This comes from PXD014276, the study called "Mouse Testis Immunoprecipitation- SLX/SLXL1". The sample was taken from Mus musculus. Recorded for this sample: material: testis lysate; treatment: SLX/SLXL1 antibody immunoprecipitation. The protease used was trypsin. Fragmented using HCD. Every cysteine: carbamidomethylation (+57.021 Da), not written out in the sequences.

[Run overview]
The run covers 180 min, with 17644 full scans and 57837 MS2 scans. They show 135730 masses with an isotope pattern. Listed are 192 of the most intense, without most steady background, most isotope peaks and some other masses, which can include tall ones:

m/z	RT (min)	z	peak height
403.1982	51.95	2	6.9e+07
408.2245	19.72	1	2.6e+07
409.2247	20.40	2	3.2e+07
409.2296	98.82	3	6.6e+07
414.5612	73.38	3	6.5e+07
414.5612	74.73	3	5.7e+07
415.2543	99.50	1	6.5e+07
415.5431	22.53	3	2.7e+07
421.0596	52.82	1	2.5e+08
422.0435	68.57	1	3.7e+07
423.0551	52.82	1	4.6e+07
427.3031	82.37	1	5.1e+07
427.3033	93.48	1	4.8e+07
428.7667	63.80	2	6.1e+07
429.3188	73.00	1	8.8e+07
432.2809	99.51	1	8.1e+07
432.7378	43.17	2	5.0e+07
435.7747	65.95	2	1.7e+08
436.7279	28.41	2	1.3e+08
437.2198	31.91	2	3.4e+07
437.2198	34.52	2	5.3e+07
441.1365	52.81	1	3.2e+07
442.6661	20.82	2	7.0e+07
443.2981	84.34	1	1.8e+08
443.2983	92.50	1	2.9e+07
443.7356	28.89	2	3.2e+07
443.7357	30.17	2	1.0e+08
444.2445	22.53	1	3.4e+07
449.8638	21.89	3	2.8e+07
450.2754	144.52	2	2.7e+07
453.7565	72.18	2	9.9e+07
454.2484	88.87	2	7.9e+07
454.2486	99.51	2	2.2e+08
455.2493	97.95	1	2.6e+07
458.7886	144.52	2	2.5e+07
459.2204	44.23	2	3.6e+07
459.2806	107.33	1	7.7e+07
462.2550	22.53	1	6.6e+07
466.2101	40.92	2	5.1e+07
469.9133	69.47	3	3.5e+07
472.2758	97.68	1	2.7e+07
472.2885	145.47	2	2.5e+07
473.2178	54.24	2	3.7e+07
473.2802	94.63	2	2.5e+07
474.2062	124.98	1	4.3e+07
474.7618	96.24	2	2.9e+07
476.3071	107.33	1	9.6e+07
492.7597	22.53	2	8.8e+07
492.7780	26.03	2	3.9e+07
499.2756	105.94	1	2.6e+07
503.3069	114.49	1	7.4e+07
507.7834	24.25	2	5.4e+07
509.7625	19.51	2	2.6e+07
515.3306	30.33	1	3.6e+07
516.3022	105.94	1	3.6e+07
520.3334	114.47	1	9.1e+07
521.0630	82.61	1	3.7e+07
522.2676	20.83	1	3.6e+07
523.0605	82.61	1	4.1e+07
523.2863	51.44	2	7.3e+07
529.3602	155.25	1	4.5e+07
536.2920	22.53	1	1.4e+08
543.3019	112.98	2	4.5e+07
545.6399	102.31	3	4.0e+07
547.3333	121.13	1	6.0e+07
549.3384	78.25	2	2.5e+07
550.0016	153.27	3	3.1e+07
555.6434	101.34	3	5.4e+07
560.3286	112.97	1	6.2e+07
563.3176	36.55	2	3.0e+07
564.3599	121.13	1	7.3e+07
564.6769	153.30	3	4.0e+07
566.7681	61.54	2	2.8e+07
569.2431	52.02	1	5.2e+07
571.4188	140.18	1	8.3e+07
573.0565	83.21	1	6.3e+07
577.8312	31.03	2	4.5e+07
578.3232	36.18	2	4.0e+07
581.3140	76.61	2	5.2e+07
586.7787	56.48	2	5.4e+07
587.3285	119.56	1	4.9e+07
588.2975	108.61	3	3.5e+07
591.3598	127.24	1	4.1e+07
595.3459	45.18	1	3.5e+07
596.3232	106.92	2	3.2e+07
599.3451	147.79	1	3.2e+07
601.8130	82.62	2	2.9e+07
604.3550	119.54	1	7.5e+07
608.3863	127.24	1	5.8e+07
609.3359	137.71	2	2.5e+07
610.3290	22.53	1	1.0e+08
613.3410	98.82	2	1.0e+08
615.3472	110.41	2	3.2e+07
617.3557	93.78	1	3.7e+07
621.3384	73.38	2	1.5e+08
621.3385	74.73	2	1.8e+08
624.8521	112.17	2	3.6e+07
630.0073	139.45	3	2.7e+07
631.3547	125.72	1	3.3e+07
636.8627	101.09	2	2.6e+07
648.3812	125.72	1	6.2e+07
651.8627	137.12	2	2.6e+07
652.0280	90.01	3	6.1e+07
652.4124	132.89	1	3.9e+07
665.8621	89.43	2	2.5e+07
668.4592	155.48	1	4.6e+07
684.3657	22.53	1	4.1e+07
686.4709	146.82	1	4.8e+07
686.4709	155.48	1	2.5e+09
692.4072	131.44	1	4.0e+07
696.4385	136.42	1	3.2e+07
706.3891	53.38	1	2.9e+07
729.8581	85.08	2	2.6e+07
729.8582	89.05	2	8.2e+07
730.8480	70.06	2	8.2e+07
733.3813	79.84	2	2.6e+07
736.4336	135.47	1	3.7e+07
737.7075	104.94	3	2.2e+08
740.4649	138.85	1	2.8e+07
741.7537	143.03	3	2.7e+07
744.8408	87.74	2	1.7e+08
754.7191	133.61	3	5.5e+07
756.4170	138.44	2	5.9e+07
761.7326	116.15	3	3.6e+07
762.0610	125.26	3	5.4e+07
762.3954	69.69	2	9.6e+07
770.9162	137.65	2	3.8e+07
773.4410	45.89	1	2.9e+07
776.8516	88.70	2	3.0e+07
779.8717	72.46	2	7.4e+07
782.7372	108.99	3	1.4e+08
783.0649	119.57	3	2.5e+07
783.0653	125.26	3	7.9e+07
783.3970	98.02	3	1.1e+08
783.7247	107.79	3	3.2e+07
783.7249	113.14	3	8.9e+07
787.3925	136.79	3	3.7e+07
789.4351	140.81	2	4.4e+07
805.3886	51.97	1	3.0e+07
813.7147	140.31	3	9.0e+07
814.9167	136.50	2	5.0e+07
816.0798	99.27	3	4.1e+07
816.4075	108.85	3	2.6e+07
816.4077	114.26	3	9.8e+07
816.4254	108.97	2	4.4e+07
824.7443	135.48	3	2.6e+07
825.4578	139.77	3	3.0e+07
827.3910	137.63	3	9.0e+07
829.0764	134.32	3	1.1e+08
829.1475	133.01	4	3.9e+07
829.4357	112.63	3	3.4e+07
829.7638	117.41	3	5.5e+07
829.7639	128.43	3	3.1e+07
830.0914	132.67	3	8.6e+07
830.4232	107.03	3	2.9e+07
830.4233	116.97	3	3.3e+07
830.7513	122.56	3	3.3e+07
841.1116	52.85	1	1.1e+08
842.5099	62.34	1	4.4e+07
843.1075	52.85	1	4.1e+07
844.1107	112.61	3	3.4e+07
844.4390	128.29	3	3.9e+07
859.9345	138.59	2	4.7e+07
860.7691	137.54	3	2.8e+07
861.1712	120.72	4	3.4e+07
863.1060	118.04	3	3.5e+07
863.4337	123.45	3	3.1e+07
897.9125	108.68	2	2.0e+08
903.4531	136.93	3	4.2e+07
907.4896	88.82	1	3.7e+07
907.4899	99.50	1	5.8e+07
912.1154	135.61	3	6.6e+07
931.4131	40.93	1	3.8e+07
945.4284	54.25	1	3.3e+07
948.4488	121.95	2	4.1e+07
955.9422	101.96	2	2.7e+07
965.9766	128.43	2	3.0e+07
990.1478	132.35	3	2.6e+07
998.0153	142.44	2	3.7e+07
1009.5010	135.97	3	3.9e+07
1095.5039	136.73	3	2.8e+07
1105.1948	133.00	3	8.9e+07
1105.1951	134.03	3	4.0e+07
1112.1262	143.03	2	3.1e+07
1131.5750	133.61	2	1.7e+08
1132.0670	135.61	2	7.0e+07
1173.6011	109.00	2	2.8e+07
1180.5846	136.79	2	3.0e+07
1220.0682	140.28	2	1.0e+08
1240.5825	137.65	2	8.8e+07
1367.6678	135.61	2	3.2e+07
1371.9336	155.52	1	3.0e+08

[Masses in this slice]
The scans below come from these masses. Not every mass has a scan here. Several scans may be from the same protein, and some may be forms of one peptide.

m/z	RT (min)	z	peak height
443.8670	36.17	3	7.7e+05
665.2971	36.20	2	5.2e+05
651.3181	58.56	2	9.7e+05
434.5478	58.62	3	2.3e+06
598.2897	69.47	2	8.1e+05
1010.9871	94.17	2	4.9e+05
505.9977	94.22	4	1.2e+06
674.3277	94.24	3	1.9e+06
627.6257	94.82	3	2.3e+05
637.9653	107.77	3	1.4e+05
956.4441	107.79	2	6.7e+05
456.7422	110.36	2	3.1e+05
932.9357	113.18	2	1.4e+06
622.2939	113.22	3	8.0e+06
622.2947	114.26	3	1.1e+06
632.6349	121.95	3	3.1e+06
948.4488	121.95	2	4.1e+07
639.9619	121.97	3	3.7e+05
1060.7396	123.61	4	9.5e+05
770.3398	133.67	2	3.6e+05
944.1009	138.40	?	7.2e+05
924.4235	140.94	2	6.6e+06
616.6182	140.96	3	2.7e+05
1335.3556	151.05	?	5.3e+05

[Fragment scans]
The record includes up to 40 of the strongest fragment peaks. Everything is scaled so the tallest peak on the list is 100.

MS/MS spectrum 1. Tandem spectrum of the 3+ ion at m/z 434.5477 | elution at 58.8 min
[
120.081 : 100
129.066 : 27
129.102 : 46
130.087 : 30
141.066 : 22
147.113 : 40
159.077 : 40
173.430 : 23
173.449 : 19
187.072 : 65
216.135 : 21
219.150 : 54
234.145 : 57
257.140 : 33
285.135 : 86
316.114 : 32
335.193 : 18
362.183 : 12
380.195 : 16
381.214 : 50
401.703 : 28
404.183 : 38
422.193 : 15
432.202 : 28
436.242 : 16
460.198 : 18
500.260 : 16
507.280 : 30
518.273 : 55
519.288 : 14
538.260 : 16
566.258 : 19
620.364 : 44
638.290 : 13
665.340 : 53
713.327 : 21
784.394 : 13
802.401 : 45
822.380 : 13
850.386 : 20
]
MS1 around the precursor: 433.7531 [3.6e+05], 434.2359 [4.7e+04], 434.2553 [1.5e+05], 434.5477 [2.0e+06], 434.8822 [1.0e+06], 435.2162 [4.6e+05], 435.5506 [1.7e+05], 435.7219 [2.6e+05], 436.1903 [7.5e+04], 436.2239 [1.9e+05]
Labelled peaks: y1 +K at 147.113, y2 +S at 234.145, y3 +F at 381.214, y4 +H at 518.273, y5 +F at 665.340, y6 +H at 802.401, y6 2+ at 401.703, b2 +AG at 129.066, y1-H2O at 129.102, y1-NH3 at 130.087, y2-H2O at 216.135, y4-H2O at 500.260, y6-H2O at 784.394, internal GE-CO at 159.077, internal GE at 187.072, internal HF-CO at 257.140, internal HF at 285.135, internal GEE at 316.114, internal EIH-H2O at 362.183, internal EIH at 380.195, internal HFH at 422.193, internal FHF at 432.202, imm(F) at 120.081
Interpretation: AGEEIHFHFSK
Match confidence: secure, 99%
Not ruled out: none
From: X-linked retinitis pigmentosa GTPase regulator-interacting protein 1 (Rpgrip1, Q9EPQ2)

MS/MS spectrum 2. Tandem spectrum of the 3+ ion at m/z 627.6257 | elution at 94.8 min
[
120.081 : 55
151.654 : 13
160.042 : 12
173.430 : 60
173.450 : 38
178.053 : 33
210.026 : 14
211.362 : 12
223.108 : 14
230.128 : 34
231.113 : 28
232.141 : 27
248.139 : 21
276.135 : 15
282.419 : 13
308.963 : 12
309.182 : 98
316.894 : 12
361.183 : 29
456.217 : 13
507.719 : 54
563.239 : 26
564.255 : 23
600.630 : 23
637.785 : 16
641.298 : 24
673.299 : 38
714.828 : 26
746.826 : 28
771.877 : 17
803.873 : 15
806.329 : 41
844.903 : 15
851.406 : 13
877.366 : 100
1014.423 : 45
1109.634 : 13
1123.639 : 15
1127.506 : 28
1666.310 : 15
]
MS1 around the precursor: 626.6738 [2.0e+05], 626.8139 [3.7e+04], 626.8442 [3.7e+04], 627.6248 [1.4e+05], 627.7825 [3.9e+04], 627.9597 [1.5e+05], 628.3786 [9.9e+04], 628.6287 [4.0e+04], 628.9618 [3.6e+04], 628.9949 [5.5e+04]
Labelled peaks: y2 +GR at 232.141, y3 +E at 361.183, y5 +SD at 563.239, y7 +QD at 806.329, y8 +A at 877.366, y9 +H at 1014.423, y9 2+ at 507.719, y10 +L at 1127.506, y10 2+ at 564.255, y11 2+ +M[+15.9949] at 637.785, y12 2+ +A at 673.299, y13 2+ +F at 746.826, b2 +QF at 276.135, y12-CH4SO 2+ at 641.298, y13-CH4SO 2+ at 714.828, a2 at 248.139, imm(F) at 120.081
Interpretation: QFLFAM[+15.9949]LHAQDSDEGR
Match confidence: secure, 99%
Not ruled out: none
From: X-linked retinitis pigmentosa GTPase regulator-interacting protein 1 (Rpgrip1, Q9EPQ2)

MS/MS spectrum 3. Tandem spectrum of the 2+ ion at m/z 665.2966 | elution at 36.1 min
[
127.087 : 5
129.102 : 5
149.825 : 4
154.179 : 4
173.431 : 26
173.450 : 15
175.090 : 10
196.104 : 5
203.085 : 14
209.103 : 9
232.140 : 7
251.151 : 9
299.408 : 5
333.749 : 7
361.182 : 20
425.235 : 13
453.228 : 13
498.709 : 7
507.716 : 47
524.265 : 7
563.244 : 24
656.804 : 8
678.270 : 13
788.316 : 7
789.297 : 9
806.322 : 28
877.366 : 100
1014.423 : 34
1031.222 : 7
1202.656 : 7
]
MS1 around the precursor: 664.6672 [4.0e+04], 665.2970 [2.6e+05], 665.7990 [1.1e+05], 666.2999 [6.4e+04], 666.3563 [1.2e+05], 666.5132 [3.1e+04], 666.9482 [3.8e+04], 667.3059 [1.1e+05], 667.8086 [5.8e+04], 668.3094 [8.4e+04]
Relative to scan 2, the neutral mass is about 551.28 Da lighter. Recurring here: that scan's y2, y3, y5, y7, y8, y9 and y9 2+.
Labelled peaks: y2 +GR at 232.140, y3 +E at 361.182, y5 +SD at 563.244, y6 +D at 678.270, y7 +Q at 806.322, y8 +A at 877.366, y9 +H at 1014.423, y9 2+ at 507.716, b2 +AM at 203.085, b4 +LH at 453.228, b5 +A at 524.265, y7-H2O at 788.316, y7-NH3 at 789.297, y9-H2O 2+ at 498.709, a2 at 175.090, a4 at 425.235, internal HA at 209.103, internal LH at 251.151
Interpretation: AMLHAQDSDEGR
Match confidence: secure, 99%
Not ruled out: none
From: X-linked retinitis pigmentosa GTPase regulator-interacting protein 1 (Rpgrip1, Q9EPQ2)

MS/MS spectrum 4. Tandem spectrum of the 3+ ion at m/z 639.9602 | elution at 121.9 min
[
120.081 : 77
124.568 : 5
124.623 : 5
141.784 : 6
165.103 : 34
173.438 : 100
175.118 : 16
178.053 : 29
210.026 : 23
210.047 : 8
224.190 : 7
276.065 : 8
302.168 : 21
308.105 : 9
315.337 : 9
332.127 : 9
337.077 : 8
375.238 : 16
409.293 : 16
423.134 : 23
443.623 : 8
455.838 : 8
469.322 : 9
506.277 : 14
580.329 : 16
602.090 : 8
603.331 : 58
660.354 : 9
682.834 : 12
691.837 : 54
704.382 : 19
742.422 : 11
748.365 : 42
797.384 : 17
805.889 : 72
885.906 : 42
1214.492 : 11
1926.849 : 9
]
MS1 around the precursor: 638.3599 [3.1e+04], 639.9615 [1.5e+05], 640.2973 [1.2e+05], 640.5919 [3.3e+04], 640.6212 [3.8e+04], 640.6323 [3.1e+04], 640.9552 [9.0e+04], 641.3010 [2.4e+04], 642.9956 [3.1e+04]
Labelled peaks: y1 +R at 175.118, y3 +SL at 375.238, y4 +M at 506.277, y5 +P at 603.331, y5 2+ at 302.168, y6 +T at 704.382, y12 2+ at 691.837, y13 2+ +L at 748.365, y14 2+ +D at 805.889, y15 2+ +C at 885.906, b2 +FC at 308.105, b3 +D at 423.134, b10 at 1214.492, y12-H2O 2+ at 682.834, y14-NH3 2+ at 797.384, internal CD at 276.065, imm(F) at 120.081
Interpretation: FCDLPLSETETPMSLR with a sodium ion in place of a proton (+21.982 Da); the site is not settled
Match confidence: probable, 90%
Not ruled out: none
From: X-linked retinitis pigmentosa GTPase regulator-interacting protein 1 (Rpgrip1, Q9EPQ2)

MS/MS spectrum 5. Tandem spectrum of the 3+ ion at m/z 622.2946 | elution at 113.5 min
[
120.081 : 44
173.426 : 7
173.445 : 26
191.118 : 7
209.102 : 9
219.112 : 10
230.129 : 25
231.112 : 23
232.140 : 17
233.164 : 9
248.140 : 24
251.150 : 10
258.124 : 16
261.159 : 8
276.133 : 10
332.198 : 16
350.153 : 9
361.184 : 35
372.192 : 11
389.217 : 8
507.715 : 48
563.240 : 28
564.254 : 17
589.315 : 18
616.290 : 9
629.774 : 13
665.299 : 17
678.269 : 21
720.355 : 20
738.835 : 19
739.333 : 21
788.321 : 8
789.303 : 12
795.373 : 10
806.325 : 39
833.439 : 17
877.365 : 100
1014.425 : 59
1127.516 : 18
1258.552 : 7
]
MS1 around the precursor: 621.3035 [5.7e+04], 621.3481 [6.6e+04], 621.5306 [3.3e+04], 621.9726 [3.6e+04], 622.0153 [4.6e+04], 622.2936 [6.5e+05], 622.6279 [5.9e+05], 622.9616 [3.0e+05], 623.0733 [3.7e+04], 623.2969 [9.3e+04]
Against scan 2, this peptide measures about 15.99 Da lighter. Recurring here: that scan's y3, y5, y7, y8, y9, y9 2+, y10 and y10 2+. Shifted by that mass, divided by the ion's charge: scan 2's y11 2+ to 629.774, y12 2+ to 665.299, y13 2+ to 738.835.
Labelled peaks: y2 +GR at 232.140, y3 +E at 361.184, y5 +SD at 563.240, y6 +D at 678.269, y7 +Q at 806.325, y8 +A at 877.365, y9 +H at 1014.425, y9 2+ at 507.715, y10 +L at 1127.516, y10 2+ at 564.254, y11 +M at 1258.552, y11 2+ at 629.774, y12 2+ +A at 665.299, y13 2+ +F at 738.835, y14 2+ +L at 795.373, b2 +QF at 276.133, b3 +L at 389.217, y7-H2O at 788.321, y7-NH3 at 789.303, b2-H2O at 258.124, b3-NH3 at 372.192, b5-H2O at 589.315, b6-H2O at 720.355, b7-H2O at 833.439, a2 at 248.140, parent-H2O 3+ at 616.290, internal FA-CO at 191.118, internal HA at 209.102, internal FA at 219.112, internal FL-CO at 233.164, internal LH at 251.150, internal FL at 261.159, internal LFA at 332.198, internal FAM at 350.153, imm(F) at 120.081, y13 2+ iso1 at 739.333
Interpretation: QFLFAMLHAQDSDEGR
Match confidence: secure, 99%
Not ruled out: none
From: X-linked retinitis pigmentosa GTPase regulator-interacting protein 1 (Rpgrip1, Q9EPQ2)

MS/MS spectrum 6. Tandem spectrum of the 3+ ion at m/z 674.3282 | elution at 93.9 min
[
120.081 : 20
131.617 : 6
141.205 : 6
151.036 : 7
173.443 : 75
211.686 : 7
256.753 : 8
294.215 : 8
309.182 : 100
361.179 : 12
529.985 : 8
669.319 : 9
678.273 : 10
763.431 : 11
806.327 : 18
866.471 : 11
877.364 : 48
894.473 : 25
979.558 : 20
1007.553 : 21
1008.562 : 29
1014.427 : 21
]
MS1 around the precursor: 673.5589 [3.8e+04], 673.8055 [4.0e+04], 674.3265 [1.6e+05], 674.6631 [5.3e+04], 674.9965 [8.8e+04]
Against scan 5, this peptide measures about 156.10 Da heavier. The peaks in common include that scan's y3, y6, y7, y8 and y9.
Labelled peaks: y3 +EGR at 361.179, y6 +DSD at 678.273, y7 +Q at 806.327, y8 +A at 877.364, y9 +H at 1014.427, b6 at 763.431, b7 +M at 894.473, b8 +L at 1007.553, a7 at 866.471, a8 at 979.558, imm(F) at 120.081
Interpretation: RQFLFAMLHAQDSDEGR
Match confidence: probable, 90%
Not ruled out: none
From: X-linked retinitis pigmentosa GTPase regulator-interacting protein 1 (Rpgrip1, Q9EPQ2)

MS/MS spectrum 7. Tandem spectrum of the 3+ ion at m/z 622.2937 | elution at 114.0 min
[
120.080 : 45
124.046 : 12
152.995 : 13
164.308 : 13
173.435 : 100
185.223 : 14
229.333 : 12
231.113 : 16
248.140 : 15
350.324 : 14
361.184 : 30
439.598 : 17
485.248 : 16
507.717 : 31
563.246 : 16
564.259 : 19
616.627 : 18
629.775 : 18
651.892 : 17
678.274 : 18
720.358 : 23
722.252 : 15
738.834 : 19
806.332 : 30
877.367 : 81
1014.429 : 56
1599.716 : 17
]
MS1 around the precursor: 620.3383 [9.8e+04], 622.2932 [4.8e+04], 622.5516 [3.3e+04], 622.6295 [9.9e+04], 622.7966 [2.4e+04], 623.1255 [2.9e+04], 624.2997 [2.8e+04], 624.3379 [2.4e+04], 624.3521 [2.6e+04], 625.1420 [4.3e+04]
The same precursor as scan 5. Shared peaks include that scan's y6, y7, y8, y9, y9 2+, y10 2+, y11 2+ and y13 2+.
Labelled peaks: y3 +EGR at 361.184, y5 +SD at 563.246, y6 +D at 678.274, y7 +Q at 806.332, y8 +A at 877.367, y9 +H at 1014.429, y9 2+ at 507.717, y10 2+ +L at 564.259, y11 2+ +M at 629.775, y13 2+ +FA at 738.834, b6-H2O at 720.358, a2 at 248.140, imm(F) at 120.080
Interpretation: QFLFAMLHAQDSDEGR
Match confidence: secure, 99%
Not ruled out: none
From: X-linked retinitis pigmentosa GTPase regulator-interacting protein 1 (Rpgrip1, Q9EPQ2)

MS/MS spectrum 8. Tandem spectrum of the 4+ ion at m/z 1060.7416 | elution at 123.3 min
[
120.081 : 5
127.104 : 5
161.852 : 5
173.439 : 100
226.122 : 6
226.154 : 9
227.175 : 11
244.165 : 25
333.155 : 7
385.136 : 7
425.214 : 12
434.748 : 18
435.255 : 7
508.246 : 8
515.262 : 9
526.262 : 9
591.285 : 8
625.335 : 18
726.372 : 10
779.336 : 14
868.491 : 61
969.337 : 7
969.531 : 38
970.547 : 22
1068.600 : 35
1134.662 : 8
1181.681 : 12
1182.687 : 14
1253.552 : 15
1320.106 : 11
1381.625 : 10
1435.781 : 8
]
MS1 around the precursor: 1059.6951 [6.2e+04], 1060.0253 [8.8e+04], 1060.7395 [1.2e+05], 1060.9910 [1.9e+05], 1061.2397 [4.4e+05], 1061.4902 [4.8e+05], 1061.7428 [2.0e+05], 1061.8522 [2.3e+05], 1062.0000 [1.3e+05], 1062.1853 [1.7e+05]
Labelled peaks: y2 +PK at 244.165, y8 at 868.491, y8 2+ at 434.748, y9 +T at 969.531, y10 +V at 1068.600, y11 +I at 1181.681, b3 +NAF at 333.155, y2-H2O at 226.154, b5-H2O at 515.262, internal PQAQ at 425.214, internal PQAQT at 526.262, imm(F) at 120.081, y11 iso1 at 1182.687
Interpretation: NAFSLADQESCEQASEVSETQTTDSDDIIVTPQAQTVPK
Match confidence: uncertain, 60%
Not ruled out: something else [uncertain, 40%]
From: X-linked retinitis pigmentosa GTPase regulator-interacting protein 1 (Rpgrip1, Q9EPQ2), if the peptide is right

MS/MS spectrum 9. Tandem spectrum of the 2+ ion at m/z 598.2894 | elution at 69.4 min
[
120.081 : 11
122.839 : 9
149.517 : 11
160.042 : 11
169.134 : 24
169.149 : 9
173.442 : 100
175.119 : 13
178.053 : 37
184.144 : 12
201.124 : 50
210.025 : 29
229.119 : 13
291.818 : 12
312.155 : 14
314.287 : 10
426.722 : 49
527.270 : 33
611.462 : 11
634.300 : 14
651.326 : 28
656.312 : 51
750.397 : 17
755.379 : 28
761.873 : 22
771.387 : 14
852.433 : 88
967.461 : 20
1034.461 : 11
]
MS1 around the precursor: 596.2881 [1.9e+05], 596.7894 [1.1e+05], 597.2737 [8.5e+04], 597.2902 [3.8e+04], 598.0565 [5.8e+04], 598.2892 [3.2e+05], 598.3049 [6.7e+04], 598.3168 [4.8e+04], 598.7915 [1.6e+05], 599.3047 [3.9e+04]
Labelled peaks: y1 +R at 175.119, y4 +HQS at 527.270, y5 +E at 656.312, y6 +V at 755.379, y7 +P at 852.433, y7 2+ at 426.722, y8 +D at 967.461, b2 +DL at 229.119, a2 at 201.124, internal DPV at 312.155
Interpretation: DLDPVEHQSR
Match confidence: secure, 99%
Not ruled out: none
From: X-linked retinitis pigmentosa GTPase regulator-interacting protein 1 (Rpgrip1, Q9EPQ2)

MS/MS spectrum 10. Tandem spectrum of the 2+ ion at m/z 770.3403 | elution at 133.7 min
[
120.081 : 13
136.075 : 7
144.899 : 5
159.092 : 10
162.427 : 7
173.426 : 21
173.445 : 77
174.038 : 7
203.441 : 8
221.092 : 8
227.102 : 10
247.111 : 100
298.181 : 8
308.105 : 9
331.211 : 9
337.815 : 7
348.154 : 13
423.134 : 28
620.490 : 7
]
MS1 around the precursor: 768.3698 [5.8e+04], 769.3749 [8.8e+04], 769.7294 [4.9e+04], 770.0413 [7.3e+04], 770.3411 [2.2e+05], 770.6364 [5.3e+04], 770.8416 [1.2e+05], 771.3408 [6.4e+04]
Labelled peaks: y2 +PM at 247.111, y3 +T at 348.154, b2 +FC at 308.105, b3 +D at 423.134, imm(F) at 120.081
Interpretation: FCDLPLSETETPM
Match confidence: favoured, 80%
Not ruled out: something else [outside chance, 20%]
From: X-linked retinitis pigmentosa GTPase regulator-interacting protein 1 (Rpgrip1, Q9EPQ2), if the peptide is right

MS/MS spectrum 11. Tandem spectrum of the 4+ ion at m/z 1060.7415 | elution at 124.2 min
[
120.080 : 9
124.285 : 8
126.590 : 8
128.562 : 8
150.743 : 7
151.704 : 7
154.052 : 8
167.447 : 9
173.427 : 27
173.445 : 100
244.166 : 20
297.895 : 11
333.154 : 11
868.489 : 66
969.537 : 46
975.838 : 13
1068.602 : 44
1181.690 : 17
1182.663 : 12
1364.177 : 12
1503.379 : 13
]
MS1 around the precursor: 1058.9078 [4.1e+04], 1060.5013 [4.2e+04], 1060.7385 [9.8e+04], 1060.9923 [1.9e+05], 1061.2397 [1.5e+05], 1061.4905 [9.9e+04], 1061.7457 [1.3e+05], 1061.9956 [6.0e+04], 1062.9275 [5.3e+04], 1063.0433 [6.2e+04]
Labelled peaks: y2 +PK at 244.166, y8 at 868.489, y9 +T at 969.537, y10 +V at 1068.602, y11 +I at 1181.690, b3 +NAF at 333.154, imm(F) at 120.080
Interpretation: NAFSLADQESCEQASEVSETQTTDSDDIIVTPQAQTVPK
Match confidence: uncertain, 60%
Not ruled out: something else [uncertain, 40%]
From: X-linked retinitis pigmentosa GTPase regulator-interacting protein 1 (Rpgrip1, Q9EPQ2), if the peptide is right

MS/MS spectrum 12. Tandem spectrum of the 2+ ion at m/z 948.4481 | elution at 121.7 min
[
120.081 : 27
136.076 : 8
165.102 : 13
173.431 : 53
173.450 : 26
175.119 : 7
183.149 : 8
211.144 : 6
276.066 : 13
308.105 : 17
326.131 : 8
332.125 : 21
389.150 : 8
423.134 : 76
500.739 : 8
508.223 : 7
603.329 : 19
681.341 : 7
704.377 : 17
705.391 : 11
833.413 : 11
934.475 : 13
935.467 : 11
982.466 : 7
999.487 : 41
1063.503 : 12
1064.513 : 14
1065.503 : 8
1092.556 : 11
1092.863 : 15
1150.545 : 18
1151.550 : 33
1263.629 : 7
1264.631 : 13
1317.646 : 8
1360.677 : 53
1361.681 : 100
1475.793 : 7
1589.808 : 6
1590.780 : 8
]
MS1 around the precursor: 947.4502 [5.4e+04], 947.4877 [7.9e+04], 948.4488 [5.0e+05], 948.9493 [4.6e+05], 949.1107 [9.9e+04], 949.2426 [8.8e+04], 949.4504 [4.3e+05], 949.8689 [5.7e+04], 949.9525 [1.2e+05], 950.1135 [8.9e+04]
Against scan 4, this peptide measures about 21.98 Da lighter. The peaks in common include scan 4's b2, b3, y1, y5 and y6.
Labelled peaks: y1 +R at 175.119, y5 at 603.329, y6 +T at 704.377, y7 +E at 833.413, y8 +T at 934.475, y9 +E at 1063.503, y10 +S at 1150.545, y11 +L at 1263.629, y12 +P at 1360.677, b2 +FC at 308.105, b3 +D at 423.134, internal CDL at 389.150, imm(F) at 120.081, y9 iso1 at 1064.513
Interpretation: FCDLPLSETETPMSLR
Match confidence: secure, 99%
Not ruled out: none
From: X-linked retinitis pigmentosa GTPase regulator-interacting protein 1 (Rpgrip1, Q9EPQ2)

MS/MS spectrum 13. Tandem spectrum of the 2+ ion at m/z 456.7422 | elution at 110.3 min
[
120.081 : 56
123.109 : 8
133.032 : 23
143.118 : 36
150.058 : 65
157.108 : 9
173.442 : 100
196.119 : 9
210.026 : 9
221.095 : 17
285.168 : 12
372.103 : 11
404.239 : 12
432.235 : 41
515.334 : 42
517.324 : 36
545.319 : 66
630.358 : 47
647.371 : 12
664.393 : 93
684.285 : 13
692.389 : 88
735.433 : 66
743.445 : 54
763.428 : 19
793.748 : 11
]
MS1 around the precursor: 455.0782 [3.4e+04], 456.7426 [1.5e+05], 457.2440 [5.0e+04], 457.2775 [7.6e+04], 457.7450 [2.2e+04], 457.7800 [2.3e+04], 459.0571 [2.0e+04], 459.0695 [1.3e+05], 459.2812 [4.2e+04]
Labelled peaks: y1 +M at 150.058, y2 +A at 221.095, b2 +RQ at 285.168, b3 +F at 432.235, b4 +L at 545.319, b5 +F at 692.389, b6 +A at 763.428, a3 at 404.239, a4 at 517.324, a5 at 664.393, a6 at 735.433, imm(F) at 120.081
Interpretation: RQFLFAM
Match confidence: secure, 98%
Not ruled out: none
From: X-linked retinitis pigmentosa GTPase regulator-interacting protein 1 (Rpgrip1, Q9EPQ2)

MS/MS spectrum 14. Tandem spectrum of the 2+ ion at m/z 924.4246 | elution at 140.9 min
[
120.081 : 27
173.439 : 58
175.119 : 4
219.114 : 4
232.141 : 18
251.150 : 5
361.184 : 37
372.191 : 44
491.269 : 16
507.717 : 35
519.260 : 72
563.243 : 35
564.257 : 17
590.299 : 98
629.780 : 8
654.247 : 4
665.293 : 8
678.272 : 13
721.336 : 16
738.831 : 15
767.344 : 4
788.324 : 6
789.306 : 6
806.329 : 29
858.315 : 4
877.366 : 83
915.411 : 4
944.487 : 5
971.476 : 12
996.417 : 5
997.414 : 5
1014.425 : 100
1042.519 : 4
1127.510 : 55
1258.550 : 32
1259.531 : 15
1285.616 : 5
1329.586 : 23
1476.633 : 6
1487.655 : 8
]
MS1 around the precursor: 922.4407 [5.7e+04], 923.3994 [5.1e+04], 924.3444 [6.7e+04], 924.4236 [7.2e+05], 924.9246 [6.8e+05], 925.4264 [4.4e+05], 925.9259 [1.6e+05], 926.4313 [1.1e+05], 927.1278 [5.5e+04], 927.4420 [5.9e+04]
Relative to scan 7, the neutral mass is about 17.02 Da lighter. The peaks in common include scan 7's y6, y7, y8, y9, y9 2+, y10 2+, y11 2+ and y13 2+.
Labelled peaks: y1 +R at 175.119, y2 +G at 232.141, y3 +E at 361.184, y5 +SD at 563.243, y6 +D at 678.272, y7 +Q at 806.329, y8 +A at 877.366, y9 +H at 1014.425, y9 2+ at 507.717, y10 +L at 1127.510, y10 2+ at 564.257, y11 +M at 1258.550, y11 2+ at 629.780, y12 +A at 1329.586, y12 2+ at 665.293, y13 2+ +F at 738.831, b3 +[-17.0265]-QFL at 372.191, b4 +F at 519.260, b5 +A at 590.299, b6 +M at 721.336, b8 +LH at 971.476, b9 +A at 1042.519, b11 +QD at 1285.616, b13 +SD at 1487.655, y7-H2O at 788.324, y7-NH3 at 789.306, y9-H2O at 996.417, a4 at 491.269, parent-H2O 2+ at 915.411, internal FA at 219.114, internal LH at 251.150, imm(F) at 120.081, y9-H2O iso1 at 997.414
Interpretation: [-17.0265]-QFLFAMLHAQDSDEGR
Match confidence: secure, 99%
Not ruled out: none
From: X-linked retinitis pigmentosa GTPase regulator-interacting protein 1 (Rpgrip1, Q9EPQ2)

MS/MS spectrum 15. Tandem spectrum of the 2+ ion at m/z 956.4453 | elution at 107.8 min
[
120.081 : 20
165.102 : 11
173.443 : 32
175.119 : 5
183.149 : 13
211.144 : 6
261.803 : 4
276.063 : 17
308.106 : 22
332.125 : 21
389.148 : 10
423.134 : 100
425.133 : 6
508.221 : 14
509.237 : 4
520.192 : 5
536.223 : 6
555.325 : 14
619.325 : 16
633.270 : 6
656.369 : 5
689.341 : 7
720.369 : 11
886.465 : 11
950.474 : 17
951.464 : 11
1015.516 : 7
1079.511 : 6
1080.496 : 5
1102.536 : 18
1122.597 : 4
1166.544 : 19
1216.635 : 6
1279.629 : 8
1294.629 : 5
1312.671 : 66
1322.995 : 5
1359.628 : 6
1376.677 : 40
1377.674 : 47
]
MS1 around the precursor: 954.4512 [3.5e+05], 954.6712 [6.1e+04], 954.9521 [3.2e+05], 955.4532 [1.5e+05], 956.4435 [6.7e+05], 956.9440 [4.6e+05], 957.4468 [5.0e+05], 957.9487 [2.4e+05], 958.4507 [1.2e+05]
Relative to scan 12, the neutral mass is about 15.99 Da heavier. The peaks in common include scan 12's b2, b3 and y1. Moved by the same mass: scan 12's y5 to 619.325, y6 to 720.369, y8 to 950.474, y9 to 1079.511, y10 to 1166.544.
Labelled peaks: y1 +R at 175.119, y5 at 619.325, y6 +T at 720.369, y8 +TE at 950.474, y9 +E at 1079.511, y10 +S at 1166.544, y11 +L at 1279.629, y12 +P at 1376.677, b2 +FC at 308.106, b3 +D at 423.134, b4 +L at 536.223, b5 +P at 633.270, y5-CH4SO at 555.325, y8-CH4SO at 886.465, y10-CH4SO at 1102.536, y12-CH4SO at 1312.671, y12-NH3 at 1359.628, a4 at 508.221, internal LP-CO at 183.149, internal LP at 211.144, internal CDL at 389.148, imm(F) at 120.081, y12 iso1 at 1377.674
Interpretation: FCDLPLSETETPM[+15.9949]SLR
Match confidence: secure, 99%
Not ruled out: none
From: X-linked retinitis pigmentosa GTPase regulator-interacting protein 1 (Rpgrip1, Q9EPQ2)

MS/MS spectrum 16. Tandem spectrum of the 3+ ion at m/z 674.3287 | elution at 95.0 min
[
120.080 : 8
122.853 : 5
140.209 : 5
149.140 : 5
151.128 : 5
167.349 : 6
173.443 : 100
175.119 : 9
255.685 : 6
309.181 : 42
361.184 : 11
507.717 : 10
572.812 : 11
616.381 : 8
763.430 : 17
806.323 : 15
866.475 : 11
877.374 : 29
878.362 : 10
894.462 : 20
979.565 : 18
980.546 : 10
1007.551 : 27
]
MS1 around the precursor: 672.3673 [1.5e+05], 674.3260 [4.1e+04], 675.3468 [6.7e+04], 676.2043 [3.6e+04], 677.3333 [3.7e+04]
The same precursor as scan 6. Shared peaks include that scan's b6, b7, b8, y3, y7 and y8.
Labelled peaks: y1 +R at 175.119, y3 +EG at 361.184, y7 at 806.323, y8 +A at 877.374, y9 2+ +H at 507.717, b6 at 763.430, b7 +M at 894.462, b8 +L at 1007.551, b9 2+ +H at 572.812, a7 at 866.475, imm(F) at 120.080
Interpretation: RQFLFAMLHAQDSDEGR
Match confidence: probable, 90%
Not ruled out: none
From: X-linked retinitis pigmentosa GTPase regulator-interacting protein 1 (Rpgrip1, Q9EPQ2)

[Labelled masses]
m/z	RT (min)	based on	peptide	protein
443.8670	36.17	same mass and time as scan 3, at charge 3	AMLHAQDSDEGR	Rpgrip1
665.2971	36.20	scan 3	AMLHAQDSDEGR	Rpgrip1
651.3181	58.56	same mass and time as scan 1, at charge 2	AGEEIHFHFSK	Rpgrip1
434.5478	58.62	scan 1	AGEEIHFHFSK	Rpgrip1
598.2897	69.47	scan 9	DLDPVEHQSR	Rpgrip1
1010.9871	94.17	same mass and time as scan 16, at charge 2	RQFLFAMLHAQDSDEGR	Rpgrip1
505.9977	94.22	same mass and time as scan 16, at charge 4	RQFLFAMLHAQDSDEGR	Rpgrip1
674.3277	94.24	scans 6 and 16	RQFLFAMLHAQDSDEGR	Rpgrip1
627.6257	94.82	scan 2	QFLFAM[+15.9949]LHAQDSDEGR	Rpgrip1
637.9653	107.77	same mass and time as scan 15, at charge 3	FCDLPLSETETPM[+15.9949]SLR	Rpgrip1
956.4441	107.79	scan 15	FCDLPLSETETPM[+15.9949]SLR	Rpgrip1
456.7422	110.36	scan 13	RQFLFAM	Rpgrip1
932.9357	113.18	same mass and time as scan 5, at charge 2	QFLFAMLHAQDSDEGR	Rpgrip1
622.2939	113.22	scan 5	QFLFAMLHAQDSDEGR	Rpgrip1
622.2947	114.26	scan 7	QFLFAMLHAQDSDEGR	Rpgrip1
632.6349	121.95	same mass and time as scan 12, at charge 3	FCDLPLSETETPMSLR	Rpgrip1
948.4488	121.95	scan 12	FCDLPLSETETPMSLR	Rpgrip1
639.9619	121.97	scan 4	FCDLPLSETETPMSLR and a sodium ion in place of a proton (+21.982 Da), position not fixed by the fragments	Rpgrip1
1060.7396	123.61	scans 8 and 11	NAFSLADQESCEQASEVSETQTTDSDDIIVTPQAQTVPK (uncertain)	Rpgrip1, if the peptide is right
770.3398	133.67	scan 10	FCDLPLSETETPM (uncertain)	Rpgrip1, if the peptide is right
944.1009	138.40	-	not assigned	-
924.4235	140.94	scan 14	[-17.0265]-QFLFAMLHAQDSDEGR	Rpgrip1
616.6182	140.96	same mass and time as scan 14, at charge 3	[-17.0265]-QFLFAMLHAQDSDEGR	Rpgrip1
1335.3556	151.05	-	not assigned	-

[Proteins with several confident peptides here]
- Scans 1, 2, 3, 4, 5, 6, 7, 9, 12, 13, 14, 15 and 16: 7 peptides of X-linked retinitis pigmentosa GTPase regulator-interacting protein 1 (Rpgrip1, Q9EPQ2). These scans cover residues 1193-1208, 1212-1222 and 1225-1251 of its 1331 residues. Scans 8, 10 and 11 may belong here too.